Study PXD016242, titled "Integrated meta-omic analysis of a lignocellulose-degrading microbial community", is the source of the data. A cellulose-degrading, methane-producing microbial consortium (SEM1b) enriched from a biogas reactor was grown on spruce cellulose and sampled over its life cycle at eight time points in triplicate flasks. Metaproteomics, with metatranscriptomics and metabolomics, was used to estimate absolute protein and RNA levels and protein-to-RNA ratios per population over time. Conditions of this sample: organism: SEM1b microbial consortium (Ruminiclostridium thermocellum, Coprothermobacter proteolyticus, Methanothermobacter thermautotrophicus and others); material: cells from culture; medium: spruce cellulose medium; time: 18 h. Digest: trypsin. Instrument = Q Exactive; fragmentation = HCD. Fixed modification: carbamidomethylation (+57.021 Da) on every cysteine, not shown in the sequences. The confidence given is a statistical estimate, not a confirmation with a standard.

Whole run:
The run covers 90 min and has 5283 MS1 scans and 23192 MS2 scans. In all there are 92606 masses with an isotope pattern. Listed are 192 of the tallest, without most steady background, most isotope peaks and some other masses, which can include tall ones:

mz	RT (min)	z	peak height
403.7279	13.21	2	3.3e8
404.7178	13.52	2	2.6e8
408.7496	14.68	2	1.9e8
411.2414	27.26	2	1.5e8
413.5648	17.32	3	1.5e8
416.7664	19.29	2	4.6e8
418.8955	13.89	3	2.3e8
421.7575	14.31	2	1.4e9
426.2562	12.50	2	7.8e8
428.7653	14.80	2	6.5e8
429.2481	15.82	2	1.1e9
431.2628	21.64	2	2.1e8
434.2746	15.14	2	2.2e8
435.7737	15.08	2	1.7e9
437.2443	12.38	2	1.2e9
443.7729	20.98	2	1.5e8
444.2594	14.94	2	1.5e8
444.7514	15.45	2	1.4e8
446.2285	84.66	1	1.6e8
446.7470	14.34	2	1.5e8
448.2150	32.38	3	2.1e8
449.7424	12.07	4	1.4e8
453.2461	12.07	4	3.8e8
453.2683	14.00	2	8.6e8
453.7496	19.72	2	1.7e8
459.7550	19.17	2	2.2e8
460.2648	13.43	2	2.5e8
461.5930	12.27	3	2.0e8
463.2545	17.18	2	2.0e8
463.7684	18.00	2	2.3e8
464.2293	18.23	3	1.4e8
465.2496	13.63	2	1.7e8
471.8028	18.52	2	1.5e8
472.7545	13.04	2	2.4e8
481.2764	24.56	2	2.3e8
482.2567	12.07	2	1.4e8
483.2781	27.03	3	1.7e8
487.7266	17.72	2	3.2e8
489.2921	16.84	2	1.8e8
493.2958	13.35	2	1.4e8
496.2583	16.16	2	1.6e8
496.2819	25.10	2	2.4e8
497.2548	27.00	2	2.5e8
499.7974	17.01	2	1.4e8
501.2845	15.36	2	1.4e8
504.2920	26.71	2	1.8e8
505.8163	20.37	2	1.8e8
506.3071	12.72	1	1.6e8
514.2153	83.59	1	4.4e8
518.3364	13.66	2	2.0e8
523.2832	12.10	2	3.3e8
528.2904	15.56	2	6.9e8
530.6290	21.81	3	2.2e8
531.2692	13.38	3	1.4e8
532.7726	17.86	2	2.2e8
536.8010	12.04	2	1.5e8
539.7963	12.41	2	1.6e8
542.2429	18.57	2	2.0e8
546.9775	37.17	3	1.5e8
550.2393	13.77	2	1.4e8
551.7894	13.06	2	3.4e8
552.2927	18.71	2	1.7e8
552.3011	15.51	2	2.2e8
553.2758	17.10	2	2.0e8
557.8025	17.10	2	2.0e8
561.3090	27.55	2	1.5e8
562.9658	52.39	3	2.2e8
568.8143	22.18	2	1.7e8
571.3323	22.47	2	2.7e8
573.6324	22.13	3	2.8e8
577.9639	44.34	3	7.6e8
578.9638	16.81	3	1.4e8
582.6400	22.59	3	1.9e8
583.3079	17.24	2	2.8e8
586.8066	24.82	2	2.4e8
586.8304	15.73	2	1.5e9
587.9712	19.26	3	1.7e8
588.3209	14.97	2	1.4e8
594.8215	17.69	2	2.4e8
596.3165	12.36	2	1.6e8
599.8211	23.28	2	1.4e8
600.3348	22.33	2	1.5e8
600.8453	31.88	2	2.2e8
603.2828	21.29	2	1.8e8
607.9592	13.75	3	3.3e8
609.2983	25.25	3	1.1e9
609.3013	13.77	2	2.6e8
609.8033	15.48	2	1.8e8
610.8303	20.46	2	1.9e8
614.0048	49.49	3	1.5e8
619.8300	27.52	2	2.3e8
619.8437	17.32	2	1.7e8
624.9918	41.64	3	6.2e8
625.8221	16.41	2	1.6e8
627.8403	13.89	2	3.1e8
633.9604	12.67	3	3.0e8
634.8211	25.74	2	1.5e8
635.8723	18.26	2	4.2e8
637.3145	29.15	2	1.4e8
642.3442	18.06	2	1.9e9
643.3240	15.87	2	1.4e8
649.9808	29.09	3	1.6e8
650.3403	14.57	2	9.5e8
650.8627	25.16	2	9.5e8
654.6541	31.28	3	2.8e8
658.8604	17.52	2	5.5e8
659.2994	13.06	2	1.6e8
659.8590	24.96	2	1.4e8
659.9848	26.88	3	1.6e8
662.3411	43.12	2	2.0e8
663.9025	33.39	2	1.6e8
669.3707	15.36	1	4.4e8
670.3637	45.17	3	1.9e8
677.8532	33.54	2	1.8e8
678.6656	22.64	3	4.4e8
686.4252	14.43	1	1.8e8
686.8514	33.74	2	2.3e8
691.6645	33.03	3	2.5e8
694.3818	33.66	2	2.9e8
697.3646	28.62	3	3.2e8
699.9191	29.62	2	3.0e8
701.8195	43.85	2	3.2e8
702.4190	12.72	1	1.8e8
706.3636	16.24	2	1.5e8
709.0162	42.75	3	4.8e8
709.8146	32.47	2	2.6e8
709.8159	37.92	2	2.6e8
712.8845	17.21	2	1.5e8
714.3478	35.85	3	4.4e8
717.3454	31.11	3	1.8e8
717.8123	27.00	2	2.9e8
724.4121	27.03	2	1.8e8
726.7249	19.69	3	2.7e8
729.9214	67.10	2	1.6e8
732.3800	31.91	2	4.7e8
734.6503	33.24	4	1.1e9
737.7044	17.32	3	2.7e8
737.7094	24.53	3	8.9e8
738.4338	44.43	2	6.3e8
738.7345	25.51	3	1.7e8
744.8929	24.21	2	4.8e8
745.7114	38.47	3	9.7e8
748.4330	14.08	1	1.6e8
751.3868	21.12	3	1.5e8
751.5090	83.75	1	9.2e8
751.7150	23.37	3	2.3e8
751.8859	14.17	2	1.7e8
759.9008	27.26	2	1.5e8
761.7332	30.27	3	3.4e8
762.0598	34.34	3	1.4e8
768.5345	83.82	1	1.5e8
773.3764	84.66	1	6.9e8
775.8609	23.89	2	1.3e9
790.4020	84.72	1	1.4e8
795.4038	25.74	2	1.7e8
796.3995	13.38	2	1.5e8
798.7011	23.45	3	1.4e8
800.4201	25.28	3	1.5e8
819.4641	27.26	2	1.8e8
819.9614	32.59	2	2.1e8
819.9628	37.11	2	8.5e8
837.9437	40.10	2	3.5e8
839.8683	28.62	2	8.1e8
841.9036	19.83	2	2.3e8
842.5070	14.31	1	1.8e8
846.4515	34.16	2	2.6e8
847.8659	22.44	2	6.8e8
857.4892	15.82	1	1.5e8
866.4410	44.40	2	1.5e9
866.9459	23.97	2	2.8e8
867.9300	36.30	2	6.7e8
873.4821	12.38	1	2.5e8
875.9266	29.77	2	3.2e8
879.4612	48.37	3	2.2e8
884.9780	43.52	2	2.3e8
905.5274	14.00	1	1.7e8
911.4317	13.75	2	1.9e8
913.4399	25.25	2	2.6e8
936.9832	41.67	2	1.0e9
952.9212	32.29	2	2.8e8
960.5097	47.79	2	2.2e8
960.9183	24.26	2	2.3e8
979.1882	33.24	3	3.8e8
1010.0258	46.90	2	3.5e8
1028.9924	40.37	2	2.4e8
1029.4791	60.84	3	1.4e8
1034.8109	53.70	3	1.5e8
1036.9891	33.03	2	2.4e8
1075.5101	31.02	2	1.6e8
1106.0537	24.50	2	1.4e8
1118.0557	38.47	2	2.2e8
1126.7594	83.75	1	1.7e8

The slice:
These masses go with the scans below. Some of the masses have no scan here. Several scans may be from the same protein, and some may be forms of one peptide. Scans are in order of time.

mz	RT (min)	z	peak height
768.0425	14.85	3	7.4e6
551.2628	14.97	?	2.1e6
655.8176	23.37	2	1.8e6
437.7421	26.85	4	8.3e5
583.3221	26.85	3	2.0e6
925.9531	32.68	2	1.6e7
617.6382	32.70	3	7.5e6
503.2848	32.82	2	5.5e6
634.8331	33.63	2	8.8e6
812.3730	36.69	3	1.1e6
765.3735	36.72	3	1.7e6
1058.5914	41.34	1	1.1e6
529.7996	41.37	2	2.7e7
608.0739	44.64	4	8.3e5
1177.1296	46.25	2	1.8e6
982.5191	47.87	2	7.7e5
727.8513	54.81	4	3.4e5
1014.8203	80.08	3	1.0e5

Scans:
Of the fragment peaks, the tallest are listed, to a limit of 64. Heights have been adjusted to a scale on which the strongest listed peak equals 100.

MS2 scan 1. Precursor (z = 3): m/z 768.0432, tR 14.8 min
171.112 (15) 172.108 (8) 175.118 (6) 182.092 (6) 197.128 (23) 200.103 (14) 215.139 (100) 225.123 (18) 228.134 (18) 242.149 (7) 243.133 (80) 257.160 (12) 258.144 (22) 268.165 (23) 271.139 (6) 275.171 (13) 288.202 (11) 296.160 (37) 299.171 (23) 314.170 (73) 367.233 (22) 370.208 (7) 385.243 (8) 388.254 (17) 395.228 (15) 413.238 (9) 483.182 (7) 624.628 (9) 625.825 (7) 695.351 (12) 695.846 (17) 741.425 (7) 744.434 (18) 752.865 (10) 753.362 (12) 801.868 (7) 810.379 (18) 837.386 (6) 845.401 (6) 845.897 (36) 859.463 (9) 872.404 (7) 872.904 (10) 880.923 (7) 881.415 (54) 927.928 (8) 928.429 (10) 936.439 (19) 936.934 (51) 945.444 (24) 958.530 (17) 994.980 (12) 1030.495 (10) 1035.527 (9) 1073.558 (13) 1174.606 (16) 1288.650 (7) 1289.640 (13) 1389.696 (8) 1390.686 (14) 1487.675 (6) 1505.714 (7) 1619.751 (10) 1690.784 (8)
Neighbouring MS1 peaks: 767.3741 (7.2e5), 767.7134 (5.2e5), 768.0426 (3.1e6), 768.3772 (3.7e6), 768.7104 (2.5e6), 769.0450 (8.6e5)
Annotated peaks: no assignments
Possible sequences: none found

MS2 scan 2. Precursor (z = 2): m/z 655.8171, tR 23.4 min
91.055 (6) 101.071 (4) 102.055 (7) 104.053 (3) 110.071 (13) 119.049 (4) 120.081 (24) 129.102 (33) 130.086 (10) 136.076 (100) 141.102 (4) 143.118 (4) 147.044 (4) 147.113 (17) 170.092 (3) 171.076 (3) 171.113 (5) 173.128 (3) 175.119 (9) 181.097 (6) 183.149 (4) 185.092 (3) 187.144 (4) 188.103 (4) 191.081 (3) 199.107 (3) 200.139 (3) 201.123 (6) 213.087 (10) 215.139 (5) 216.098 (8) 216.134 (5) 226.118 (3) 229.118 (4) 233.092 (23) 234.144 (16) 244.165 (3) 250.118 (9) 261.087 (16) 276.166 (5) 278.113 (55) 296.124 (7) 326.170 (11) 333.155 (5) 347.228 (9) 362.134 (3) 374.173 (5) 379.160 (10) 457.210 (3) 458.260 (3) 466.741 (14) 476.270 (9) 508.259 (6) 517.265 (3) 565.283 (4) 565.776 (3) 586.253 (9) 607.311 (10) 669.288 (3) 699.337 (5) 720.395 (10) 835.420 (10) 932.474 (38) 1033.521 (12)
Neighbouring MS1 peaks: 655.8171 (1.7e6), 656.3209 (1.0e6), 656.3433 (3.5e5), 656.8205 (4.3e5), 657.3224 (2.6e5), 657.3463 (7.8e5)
Annotated peaks:
mz,ion
102.055,imm E
104.053,imm M
129.102,y1-H2O
130.086,y1-NH3
136.076,imm Y
147.113,y1
171.113,TP-CO internal
173.128,LS-CO internal
181.097,TP-H2O internal
185.092,PD-CO internal
188.103,NT-CO internal
199.107,TP internal
201.123,LS internal
213.087,PD internal
216.098,NT internal
216.134,y2-H2O
229.118,DL internal
234.144,y2
250.118,a2
261.087,b2-NH3
278.113,b2
326.170,PDL internal
347.228,y3
362.134,b3-NH3
374.173,LME internal
379.160,b3
457.210,PDLM internal
458.260,y4-H2O
466.741,y8 2+
476.270,y4
508.259,y9-H2O 2+
517.265,y9 2+
565.283,y10-H2O 2+
565.776,y10-NH3 2+
586.253,PDLME internal
607.311,y5
699.337,PDLMEL internal
720.395,y6
835.420,y7
932.474,y8
1033.521,y9
Possible sequences: {"YNTPDLMELSK": 0.99}

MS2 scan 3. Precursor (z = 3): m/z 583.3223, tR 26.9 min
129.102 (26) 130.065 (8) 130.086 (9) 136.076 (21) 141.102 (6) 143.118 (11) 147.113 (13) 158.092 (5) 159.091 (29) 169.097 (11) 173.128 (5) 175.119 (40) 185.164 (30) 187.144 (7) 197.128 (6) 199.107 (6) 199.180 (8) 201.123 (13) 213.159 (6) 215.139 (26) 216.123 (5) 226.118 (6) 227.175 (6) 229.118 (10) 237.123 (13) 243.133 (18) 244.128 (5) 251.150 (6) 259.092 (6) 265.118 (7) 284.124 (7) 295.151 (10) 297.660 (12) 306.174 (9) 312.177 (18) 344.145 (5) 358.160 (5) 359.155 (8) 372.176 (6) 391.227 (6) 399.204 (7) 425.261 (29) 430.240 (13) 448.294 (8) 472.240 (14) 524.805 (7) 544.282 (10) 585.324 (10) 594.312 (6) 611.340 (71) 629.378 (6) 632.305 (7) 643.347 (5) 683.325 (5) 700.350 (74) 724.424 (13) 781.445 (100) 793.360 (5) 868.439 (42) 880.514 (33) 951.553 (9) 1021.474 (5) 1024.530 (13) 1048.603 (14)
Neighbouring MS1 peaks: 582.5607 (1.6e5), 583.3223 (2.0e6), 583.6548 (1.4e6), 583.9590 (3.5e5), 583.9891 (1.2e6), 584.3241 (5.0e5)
Annotated peaks:
mz,ion
129.102,y1-H2O
130.086,y1-NH3
136.076,imm Y
147.113,y1
159.091,imm W
226.118,b2-H2O
244.128,b2
284.124,DPA internal
344.145,DDI internal
359.155,b3
399.204,b7 2+
472.240,b4
585.324,b5
683.325,b6-NH3
700.350,b6
868.439,b8
1024.530,b10
Possible sequences: {"KDDIIDPAVGIWIYK as its M+2 isotope": 0.99}

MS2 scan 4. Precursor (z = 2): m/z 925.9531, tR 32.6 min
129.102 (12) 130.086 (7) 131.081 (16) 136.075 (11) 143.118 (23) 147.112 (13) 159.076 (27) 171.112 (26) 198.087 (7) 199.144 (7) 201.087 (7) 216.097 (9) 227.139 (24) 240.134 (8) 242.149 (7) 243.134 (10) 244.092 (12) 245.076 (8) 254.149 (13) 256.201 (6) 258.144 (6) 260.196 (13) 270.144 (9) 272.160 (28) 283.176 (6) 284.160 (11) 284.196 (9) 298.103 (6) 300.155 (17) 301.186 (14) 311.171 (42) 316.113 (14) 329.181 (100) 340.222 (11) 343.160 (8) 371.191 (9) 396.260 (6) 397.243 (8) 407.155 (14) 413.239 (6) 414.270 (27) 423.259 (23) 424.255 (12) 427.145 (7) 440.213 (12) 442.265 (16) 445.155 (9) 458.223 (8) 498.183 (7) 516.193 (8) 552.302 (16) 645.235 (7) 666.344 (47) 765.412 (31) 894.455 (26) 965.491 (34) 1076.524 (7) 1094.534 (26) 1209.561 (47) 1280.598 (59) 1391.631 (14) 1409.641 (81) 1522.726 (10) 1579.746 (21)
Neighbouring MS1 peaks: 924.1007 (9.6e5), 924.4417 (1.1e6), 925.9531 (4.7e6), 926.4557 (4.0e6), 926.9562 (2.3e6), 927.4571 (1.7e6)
Annotated peaks:
mz,ion
129.102,y1-H2O
130.086,y1-NH3
131.081,a2
136.075,imm Y
143.118,LG-CO internal
147.112,y1
159.076,b2
171.112,LG internal
201.087,EA internal
216.097,NE-CO internal
242.149,ALG internal
243.134,IE internal
244.092,NE internal
245.076,DE internal
254.149,b3-H2O
260.196,y2
272.160,b3
284.196,LGI internal
298.103,EAD-H2O internal
300.155,GIE internal
301.186,a4
311.171,b4-H2O
316.113,EAD internal
329.181,b4
343.160,EVN internal
371.191,GIEA internal
407.155,NEY internal
413.239,LGIE internal
414.270,a5
423.259,y3
424.255,b5-H2O
442.265,b5
445.155,EADE internal
552.302,y4
666.344,y5
765.412,y6
894.455,y7
965.491,y8
1076.524,y9-H2O
1094.534,y9
1209.561,y10
1280.598,y11
1391.631,y12-H2O
1409.641,y12
1522.726,y13
1579.746,y14
Possible sequences: {"SALGIEADEAEVNEYLK": 0.99}

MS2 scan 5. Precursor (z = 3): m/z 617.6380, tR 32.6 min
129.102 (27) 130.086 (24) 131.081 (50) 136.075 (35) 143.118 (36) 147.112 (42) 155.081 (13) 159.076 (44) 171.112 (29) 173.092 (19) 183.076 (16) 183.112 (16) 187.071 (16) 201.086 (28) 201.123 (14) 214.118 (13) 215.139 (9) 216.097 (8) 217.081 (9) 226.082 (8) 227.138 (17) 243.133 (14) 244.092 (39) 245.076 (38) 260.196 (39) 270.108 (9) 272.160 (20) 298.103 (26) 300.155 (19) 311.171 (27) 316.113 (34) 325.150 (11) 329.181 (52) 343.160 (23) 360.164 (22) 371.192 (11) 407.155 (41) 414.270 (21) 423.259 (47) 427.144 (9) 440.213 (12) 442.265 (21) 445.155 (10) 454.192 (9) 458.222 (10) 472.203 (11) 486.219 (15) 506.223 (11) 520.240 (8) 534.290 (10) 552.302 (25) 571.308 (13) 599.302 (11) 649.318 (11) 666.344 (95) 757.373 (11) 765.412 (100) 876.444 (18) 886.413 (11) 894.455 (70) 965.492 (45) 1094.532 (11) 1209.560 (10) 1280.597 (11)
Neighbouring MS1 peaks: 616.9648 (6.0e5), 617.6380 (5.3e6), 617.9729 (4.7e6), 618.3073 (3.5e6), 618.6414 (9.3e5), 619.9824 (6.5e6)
Same neutral mass as scan 4, at another charge and at about the same time. The peaks in common include scan 4's y4, y5, y6, y7, y8, y9, y10 and y11.
Annotated peaks:
mz,ion
129.102,y1-H2O
130.086,y1-NH3
131.081,a2
136.075,imm Y
143.118,LG-CO internal
147.112,y1
159.076,b2
171.112,LG internal
173.092,EA-CO internal
183.076,EA-H2O internal
187.071,AD internal
201.086,EA internal
214.118,VN internal
215.139,IE-CO internal
216.097,NE-CO internal
217.081,DE-CO internal
226.082,NE-H2O internal
243.133,IE internal
244.092,NE internal
245.076,DE internal
260.196,y2
272.160,b3
298.103,EAD-H2O internal
300.155,GIE internal
311.171,b4-H2O
316.113,EAD internal
325.150,EVN-H2O internal
329.181,b4
343.160,EVN internal
371.192,GIEA internal
407.155,NEY internal
414.270,a5
423.259,y3
442.265,b5
445.155,EADE internal
472.203,EVNE internal
506.223,VNEY internal
520.240,NEYL internal
534.290,y4-H2O
552.302,y4
571.308,b6
649.318,y5-NH3
666.344,y5
757.373,b8
765.412,y6
876.444,y7-H2O
886.413,b9
894.455,y7
965.492,y8
1094.532,y9
1209.560,y10
1280.597,y11
Possible sequences: {"SALGIEADEAEVNEYLK": 0.99}

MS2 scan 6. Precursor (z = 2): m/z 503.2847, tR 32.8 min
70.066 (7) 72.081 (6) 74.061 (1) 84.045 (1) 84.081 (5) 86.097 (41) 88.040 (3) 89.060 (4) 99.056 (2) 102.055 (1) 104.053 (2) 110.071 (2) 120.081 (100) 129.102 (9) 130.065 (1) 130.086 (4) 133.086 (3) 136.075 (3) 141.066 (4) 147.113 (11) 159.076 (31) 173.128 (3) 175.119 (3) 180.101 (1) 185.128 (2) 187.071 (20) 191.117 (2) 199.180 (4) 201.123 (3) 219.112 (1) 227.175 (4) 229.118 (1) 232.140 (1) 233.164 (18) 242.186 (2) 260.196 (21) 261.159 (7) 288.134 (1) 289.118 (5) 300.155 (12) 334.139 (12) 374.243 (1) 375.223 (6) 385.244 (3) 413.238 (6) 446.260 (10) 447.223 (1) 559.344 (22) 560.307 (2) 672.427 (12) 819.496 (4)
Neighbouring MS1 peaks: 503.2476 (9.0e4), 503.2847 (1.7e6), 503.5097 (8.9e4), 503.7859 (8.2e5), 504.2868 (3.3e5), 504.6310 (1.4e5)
Annotated peaks:
mz,ion
84.081,imm K-NH3
86.097,imm L/I
88.040,a1
120.081,imm F
129.102,y1-H2O
130.086,y1-NH3
147.113,y1
159.076,a2
185.128,IA internal
187.071,b2
191.117,AF-CO internal
199.180,II-CO internal
201.123,DL-CO internal
219.112,AF internal
227.175,II internal
229.118,DL internal
233.164,FI-CO internal
242.186,y2-H2O
260.196,y2
261.159,FI internal
300.155,IAD internal
334.139,b3
374.243,FII internal
375.223,y3
413.238,IIAD internal
446.260,y4
447.223,b4
559.344,y5
560.307,b5
672.427,y6
819.496,y7
Possible sequences: {"DAFIIADLK": 0.99}

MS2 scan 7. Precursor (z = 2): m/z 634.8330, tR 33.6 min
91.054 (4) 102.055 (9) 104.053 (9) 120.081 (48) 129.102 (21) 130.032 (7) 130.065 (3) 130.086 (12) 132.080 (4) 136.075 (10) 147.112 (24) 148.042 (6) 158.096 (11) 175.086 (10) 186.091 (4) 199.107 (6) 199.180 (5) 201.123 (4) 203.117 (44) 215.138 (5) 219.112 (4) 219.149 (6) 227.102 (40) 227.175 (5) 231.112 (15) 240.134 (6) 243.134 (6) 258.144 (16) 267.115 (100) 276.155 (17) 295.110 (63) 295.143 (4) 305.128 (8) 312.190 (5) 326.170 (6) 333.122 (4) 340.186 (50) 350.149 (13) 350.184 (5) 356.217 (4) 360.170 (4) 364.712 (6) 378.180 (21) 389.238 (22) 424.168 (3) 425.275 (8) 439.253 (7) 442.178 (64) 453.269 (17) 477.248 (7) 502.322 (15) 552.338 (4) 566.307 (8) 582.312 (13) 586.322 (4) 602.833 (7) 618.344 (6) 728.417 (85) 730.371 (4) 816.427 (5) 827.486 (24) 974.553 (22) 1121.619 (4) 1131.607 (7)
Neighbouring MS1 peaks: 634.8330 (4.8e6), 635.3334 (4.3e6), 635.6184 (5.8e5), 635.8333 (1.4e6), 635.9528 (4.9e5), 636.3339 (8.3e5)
Annotated peaks: no assignments
Possible sequences: no confident match

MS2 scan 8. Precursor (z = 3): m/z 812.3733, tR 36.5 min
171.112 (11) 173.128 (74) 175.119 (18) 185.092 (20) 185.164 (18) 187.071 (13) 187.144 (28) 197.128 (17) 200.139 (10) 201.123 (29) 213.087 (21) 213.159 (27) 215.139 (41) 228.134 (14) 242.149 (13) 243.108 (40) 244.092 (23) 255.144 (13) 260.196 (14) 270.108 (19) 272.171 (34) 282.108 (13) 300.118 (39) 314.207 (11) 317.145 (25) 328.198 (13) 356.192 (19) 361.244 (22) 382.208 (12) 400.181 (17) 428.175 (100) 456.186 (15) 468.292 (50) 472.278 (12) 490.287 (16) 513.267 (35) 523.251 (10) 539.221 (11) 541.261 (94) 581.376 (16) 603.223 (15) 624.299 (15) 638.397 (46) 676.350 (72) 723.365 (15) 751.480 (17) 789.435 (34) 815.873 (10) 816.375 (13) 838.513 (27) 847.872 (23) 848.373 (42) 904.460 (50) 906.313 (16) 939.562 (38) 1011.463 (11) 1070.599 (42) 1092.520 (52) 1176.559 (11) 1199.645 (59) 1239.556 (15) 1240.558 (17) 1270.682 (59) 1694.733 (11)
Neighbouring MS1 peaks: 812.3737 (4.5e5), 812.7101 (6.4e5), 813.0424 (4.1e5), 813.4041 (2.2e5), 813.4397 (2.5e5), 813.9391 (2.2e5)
Annotated peaks:
mz,ion
173.128,a2
201.123,b2
260.196,y2
270.108,PDG internal
282.108,PSD-H2O internal
300.118,PSD internal
361.244,y3
428.175,PSDQ internal
456.186,PDGW internal
472.278,y4-H2O
490.287,y4
541.261,PSDQI internal
603.223,PDGWM(+15.99) internal
676.350,y6
723.365,b7-H2O
789.435,y7
815.873,y15-CH4SO 2+
816.375,y15-CH4SO 2+ isotope
847.872,y15 2+
848.373,y15 2+ isotope
904.460,y8
1092.520,y10
1239.556,y11
1240.558,y11 isotope
1694.733,y15
Possible sequences: {"TVPSDQIPDGWM(+15.99)GMDIGEETIK": 0.90}

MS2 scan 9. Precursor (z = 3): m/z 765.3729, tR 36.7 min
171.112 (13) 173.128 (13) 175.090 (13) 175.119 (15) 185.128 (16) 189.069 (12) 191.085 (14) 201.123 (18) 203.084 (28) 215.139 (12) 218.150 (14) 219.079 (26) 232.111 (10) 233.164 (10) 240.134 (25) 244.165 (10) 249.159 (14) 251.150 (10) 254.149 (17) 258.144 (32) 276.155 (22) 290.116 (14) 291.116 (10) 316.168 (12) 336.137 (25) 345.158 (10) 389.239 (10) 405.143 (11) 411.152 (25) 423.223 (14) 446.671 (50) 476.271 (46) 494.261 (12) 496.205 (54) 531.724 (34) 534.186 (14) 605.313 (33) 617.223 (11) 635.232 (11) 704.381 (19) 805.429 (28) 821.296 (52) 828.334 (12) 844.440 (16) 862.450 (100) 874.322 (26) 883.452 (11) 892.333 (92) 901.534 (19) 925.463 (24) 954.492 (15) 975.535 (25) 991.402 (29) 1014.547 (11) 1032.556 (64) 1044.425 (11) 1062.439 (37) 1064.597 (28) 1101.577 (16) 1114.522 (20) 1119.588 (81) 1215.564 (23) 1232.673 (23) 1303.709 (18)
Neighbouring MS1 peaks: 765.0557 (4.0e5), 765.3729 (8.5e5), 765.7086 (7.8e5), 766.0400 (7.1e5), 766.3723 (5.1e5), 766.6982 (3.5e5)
Annotated peaks:
mz,ion
171.112,AV internal
173.128,IS-CO internal
185.128,AI internal
191.085,a2
201.123,IS internal
219.079,b2
258.144,y2-H2O
276.155,y2
290.116,b3
389.239,y3
405.143,b4
476.271,y4
534.186,b5
605.313,y5
617.223,b6-H2O
635.232,b6
704.381,y6
805.429,y7
821.296,b8
828.334,b9-CH4SO
844.440,y8-H2O
862.450,y8
874.322,b9-H2O
892.333,b9
975.535,y9
991.402,b10
1014.547,y10-H2O
1032.556,y10
1044.425,b11-H2O
1062.439,b11
1101.577,y11-H2O
1119.588,y11
1232.673,y12
1303.709,y13
Possible sequences: {"M(+15.99)AADETADAVAISGLGTVESIEK": 0.99}
Apparently also in the isolation window: MALTCAEFLAFEK, charge 2, m/z 765.87; its peaks: b2 203.084, b3 316.168, y3 423.223, y4 494.261, y7 883.452, y8 954.492, y9 1114.522, y10 1215.564

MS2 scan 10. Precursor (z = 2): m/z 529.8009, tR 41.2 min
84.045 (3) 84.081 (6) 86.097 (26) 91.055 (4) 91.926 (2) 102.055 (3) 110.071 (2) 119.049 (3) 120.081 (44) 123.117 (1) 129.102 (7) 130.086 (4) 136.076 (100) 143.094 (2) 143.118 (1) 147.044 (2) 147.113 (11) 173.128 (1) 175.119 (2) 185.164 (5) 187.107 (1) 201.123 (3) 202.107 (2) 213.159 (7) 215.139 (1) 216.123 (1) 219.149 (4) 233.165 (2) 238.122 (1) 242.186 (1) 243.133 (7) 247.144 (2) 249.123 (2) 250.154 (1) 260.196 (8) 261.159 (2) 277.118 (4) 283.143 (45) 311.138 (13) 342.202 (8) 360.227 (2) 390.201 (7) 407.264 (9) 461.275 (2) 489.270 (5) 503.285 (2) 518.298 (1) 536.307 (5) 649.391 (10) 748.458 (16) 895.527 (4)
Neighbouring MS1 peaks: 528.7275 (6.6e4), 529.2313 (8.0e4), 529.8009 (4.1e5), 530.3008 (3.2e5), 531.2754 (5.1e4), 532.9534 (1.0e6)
Annotated peaks:
mz,ion
84.045,imm E-H2O
84.081,imm K-NH3
86.097,imm L/I
102.055,imm E
120.081,imm F
129.102,y1-H2O
130.086,y1-NH3
136.076,imm Y
147.113,y1
185.164,VL-CO internal
213.159,VL internal
215.139,LE-CO internal
219.149,FV-CO internal
233.165,FL-CO internal
242.186,y2-H2O
243.133,LE internal
247.144,FV internal
249.123,EF-CO internal
260.196,y2
261.159,FL internal
277.118,EF internal
283.143,a2
311.138,b2
342.202,VLE internal
360.227,FVL internal
390.201,LEF internal
407.264,y3
489.270,FVLE internal
503.285,LEFL internal
518.298,y4-H2O
536.307,y4
649.391,y5
748.458,y6
895.527,y7
Possible sequences: {"YFVLEFLK": 0.99}

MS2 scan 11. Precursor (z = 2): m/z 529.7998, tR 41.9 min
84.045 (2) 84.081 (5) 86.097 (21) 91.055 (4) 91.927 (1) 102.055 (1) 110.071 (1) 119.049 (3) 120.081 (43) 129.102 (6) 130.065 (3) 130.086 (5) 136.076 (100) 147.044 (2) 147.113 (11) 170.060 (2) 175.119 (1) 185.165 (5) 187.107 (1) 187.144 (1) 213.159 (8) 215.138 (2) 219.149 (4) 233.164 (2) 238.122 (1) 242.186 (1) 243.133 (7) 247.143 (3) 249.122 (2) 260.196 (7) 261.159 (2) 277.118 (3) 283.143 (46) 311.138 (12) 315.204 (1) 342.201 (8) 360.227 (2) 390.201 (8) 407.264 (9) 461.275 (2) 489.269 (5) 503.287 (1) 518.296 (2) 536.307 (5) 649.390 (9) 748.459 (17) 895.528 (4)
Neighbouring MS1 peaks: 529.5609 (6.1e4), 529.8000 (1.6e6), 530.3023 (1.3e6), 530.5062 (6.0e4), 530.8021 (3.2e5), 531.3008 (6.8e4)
The same precursor as scan 10. Shared peaks include that scan's b2, y1, y2, y3, y4, y5, y6 and y7.
Annotated peaks:
mz,ion
84.045,imm E-H2O
84.081,imm K-NH3
86.097,imm L/I
102.055,imm E
120.081,imm F
129.102,y1-H2O
130.086,y1-NH3
136.076,imm Y
147.113,y1
185.165,VL-CO internal
213.159,VL internal
215.138,LE-CO internal
219.149,FV-CO internal
233.164,FL-CO internal
242.186,y2-H2O
243.133,LE internal
247.143,FV internal
249.122,EF-CO internal
260.196,y2
261.159,FL internal
277.118,EF internal
283.143,a2
311.138,b2
342.201,VLE internal
360.227,FVL internal
390.201,LEF internal
407.264,y3
489.269,FVLE internal
503.287,LEFL internal
518.296,y4-H2O
536.307,y4
649.390,y5
748.459,y6
895.528,y7
Possible sequences: {"YFVLEFLK": 0.99}

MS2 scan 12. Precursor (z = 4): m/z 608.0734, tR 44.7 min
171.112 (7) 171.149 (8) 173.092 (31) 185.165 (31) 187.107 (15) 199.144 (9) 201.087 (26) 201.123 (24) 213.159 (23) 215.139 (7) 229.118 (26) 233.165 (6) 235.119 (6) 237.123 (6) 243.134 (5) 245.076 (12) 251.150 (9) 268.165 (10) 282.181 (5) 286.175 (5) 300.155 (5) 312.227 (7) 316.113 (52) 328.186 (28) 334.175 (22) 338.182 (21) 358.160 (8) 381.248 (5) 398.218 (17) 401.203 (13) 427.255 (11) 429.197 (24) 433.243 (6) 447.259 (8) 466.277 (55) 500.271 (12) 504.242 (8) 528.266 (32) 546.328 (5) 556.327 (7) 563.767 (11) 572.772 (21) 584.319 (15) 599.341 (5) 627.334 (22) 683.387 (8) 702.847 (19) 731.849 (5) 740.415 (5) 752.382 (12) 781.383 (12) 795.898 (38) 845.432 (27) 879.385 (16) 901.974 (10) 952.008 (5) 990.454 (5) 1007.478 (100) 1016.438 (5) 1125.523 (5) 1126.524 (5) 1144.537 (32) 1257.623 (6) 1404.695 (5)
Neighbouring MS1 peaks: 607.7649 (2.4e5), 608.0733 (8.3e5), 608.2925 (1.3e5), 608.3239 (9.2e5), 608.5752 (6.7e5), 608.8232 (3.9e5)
Annotated peaks:
mz,ion
171.149,VV-CO internal
173.092,a2
185.165,LV-CO internal
187.107,VS internal
199.144,VV internal
201.087,b2
201.123,DL-CO internal
213.159,LV internal
229.118,DL internal
235.119,HP internal
245.076,ED internal
251.150,IH internal
268.165,VSV-H2O internal
286.175,VSV internal
312.227,LVV internal
316.113,b3
328.186,DLV internal
334.175,SVF internal
358.160,EDL internal
398.218,FIH internal
401.203,a4
427.255,DLVV internal
429.197,b4
433.243,VSVF internal
447.259,SVFI internal
466.277,y3
500.271,a5
504.242,y8 2+
528.266,b5
563.767,y9-H2O 2+
572.772,y9 2+
599.341,a6
627.334,b6
702.847,y11 2+
740.415,b7
752.382,y12 2+
781.383,y6
795.898,y13 2+
845.432,y14 2+
901.974,y15 2+
990.454,y8-NH3
1007.478,y8
1126.524,y9-H2O
1144.537,y9
1257.623,y10
1404.695,y11
Possible sequences: {"AEDLVVIVSVFIHPEAEDYRK": 0.99}

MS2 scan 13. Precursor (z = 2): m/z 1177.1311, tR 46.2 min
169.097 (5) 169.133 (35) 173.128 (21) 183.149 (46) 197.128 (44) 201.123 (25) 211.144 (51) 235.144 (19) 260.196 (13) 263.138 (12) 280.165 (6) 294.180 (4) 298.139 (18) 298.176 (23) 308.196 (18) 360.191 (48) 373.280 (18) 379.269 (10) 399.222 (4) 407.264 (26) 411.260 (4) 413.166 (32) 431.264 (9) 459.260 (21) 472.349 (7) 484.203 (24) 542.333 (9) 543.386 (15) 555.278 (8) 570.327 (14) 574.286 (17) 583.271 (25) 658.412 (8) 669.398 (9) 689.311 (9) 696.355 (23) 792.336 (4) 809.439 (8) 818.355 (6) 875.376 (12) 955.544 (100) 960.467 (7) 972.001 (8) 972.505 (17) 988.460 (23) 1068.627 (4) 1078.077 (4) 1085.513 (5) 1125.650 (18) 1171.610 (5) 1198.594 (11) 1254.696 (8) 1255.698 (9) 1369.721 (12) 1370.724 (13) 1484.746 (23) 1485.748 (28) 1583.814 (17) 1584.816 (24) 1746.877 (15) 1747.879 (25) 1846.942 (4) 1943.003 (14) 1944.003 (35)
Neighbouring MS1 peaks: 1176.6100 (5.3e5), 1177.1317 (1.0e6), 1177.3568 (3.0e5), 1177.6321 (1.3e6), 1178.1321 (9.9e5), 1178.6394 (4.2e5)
Annotated peaks: no assignments
Possible sequences: unknown

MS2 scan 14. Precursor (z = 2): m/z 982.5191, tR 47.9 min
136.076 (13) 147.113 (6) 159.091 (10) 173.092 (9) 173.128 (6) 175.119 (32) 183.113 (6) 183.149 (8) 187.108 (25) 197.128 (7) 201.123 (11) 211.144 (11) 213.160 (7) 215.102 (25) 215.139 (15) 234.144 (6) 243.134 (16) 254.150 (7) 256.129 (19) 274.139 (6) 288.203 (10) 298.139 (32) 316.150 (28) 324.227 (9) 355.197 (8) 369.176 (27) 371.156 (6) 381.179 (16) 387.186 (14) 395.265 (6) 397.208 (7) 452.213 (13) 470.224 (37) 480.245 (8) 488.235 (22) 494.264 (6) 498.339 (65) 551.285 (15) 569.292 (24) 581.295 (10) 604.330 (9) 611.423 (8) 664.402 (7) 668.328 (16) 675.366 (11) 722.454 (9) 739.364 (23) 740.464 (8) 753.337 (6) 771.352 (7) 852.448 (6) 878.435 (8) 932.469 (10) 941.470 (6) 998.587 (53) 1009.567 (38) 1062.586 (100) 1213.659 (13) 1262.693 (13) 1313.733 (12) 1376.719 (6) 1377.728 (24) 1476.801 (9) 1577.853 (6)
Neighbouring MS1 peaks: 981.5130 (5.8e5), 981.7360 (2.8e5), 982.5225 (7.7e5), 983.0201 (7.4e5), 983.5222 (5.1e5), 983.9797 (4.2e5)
Annotated peaks:
mz,ion
147.113,y1
173.092,TA internal
173.128,VT-CO internal
183.113,VT-H2O internal
183.149,IP-CO internal
187.108,a2
201.123,VT internal
211.144,IP internal
215.102,b2
234.144,y2
256.129,TAT-H2O internal
274.139,TAT internal
298.139,b3-H2O
316.150,b3
324.227,IPL internal
369.176,b4-H2O
381.179,y3
387.186,b4
395.265,PLIA internal
470.224,b5-H2O
488.235,b5
494.264,y4
569.292,b6-H2O
581.295,y5
604.330,y6-CH4SO
668.328,y6
675.366,y7-CH4SO
739.364,y7
771.352,b8-H2O
852.448,y8
998.587,y10-CH4SO
1062.586,y10
1262.693,y12
1313.733,y13-CH4SO
1377.728,y13
1476.801,y14
1577.853,y15
Possible sequences: {"DVTATVDSIPLIASSIM(+15.99)SK": 0.99}

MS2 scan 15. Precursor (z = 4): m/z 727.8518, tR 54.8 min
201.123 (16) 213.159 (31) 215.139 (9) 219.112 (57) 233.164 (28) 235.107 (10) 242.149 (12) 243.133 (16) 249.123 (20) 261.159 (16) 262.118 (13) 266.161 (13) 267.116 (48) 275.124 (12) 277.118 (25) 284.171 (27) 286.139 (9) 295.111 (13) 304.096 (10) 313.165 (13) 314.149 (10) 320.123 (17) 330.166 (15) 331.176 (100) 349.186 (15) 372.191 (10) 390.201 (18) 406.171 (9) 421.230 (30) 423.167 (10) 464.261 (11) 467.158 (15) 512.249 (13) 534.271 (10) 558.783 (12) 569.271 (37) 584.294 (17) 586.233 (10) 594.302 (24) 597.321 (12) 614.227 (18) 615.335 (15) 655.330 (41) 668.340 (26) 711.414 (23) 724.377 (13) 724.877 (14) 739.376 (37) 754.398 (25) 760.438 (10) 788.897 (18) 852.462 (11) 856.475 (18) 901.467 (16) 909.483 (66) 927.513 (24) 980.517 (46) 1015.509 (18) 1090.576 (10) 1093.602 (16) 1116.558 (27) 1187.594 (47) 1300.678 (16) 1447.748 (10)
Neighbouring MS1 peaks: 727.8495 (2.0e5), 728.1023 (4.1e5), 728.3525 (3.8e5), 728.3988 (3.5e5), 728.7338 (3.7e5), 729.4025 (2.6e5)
Annotated peaks: no assignments
Possible sequences: unassigned

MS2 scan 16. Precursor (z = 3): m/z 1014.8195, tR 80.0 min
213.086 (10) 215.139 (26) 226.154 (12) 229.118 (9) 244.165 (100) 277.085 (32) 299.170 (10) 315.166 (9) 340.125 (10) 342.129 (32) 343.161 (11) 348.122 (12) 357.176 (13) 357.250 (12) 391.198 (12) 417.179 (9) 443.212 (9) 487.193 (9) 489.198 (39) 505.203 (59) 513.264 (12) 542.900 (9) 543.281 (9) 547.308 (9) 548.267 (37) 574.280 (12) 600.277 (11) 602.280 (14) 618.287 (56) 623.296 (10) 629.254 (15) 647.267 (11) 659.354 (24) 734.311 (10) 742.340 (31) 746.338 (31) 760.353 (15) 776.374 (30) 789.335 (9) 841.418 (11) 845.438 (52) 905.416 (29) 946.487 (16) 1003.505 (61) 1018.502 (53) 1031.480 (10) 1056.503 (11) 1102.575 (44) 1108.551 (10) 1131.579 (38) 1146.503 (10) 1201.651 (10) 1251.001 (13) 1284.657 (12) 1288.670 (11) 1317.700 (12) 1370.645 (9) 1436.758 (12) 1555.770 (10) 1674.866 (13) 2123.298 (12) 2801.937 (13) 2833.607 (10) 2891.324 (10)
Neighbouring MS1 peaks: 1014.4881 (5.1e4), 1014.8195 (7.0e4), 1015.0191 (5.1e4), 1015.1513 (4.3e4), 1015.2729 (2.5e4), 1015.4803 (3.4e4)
Annotated peaks:
mz,ion
226.154,y2-H2O
244.165,y2
299.170,GGAI internal
342.129,PDE internal
343.161,GAVD internal
348.122,M(+15.99)EA internal
357.250,y3
487.193,b6-H2O
489.198,PDEF internal
505.203,b6
543.281,y10-NH3 2+
600.277,b7-H2O
602.280,PDEFI internal
618.287,b7
746.338,b9
845.438,y7
946.487,y8
1003.505,y9
1102.575,y10
1146.503,b13
1201.651,y11
1288.670,y12
Possible sequences: {"GDFGGAIGAVDDALM(+15.99)EAFSVVGTPDEFIPK as its M+1 isotope": 0.90}

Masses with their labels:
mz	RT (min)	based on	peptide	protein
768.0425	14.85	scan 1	unknown	-
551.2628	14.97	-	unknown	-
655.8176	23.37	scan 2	YNTPDLMELSK	Thiamine pyrophosphate TPP-binding domain-containing protein (A3DI16)
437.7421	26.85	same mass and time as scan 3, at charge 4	KDDIIDPAVGIWIYK as its M+2 isotope	pdp
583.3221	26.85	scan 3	KDDIIDPAVGIWIYK as its M+2 isotope	pdp
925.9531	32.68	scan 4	SALGIEADEAEVNEYLK	tig
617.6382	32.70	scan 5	SALGIEADEAEVNEYLK	tig
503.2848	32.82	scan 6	DAFIIADLK	fae-hps
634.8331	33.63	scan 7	unknown	-
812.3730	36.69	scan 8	TVPSDQIPDGWM(+15.99)GMDIGEETIK	pgk
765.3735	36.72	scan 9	M(+15.99)AADETADAVAISGLGTVESIEK	fae-hps
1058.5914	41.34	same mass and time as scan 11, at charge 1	YFVLEFLK	tig
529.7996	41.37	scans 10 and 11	YFVLEFLK	tig
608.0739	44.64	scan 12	AEDLVVIVSVFIHPEAEDYRK	fae-hps
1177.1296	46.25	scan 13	unknown	-
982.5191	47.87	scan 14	DVTATVDSIPLIASSIM(+15.99)SK	pdp
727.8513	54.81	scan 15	unknown	-
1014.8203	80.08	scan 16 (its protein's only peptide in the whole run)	GDFGGAIGAVDDALM(+15.99)EAFSVVGTPDEFIPK as its M+1 isotope	mer (rests on one peptide)

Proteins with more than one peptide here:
- Scans 3 and 14: 2 peptides of Pyrimidine-nucleoside phosphorylase (pdp, F4LQW7, Tepidanaerobacter acetatoxydans). These scans cover residues 170-188 and 369-383 of its 442 residues.
- Scans 4, 5, 10 and 11: 2 peptides of Trigger factor (tig, B5Y8Q5, Coprothermobacter proteolyticus). These scans cover residues 342-366 of its 399 residues.
- Scans 6, 9 and 12: 3 peptides of Bifunctional enzyme Fae/Hps (fae-hps, O27518, Methanothermobacter thermautotrophicus). These scans cover residues 104-124, 226-234 and 245-267 of its 406 residues.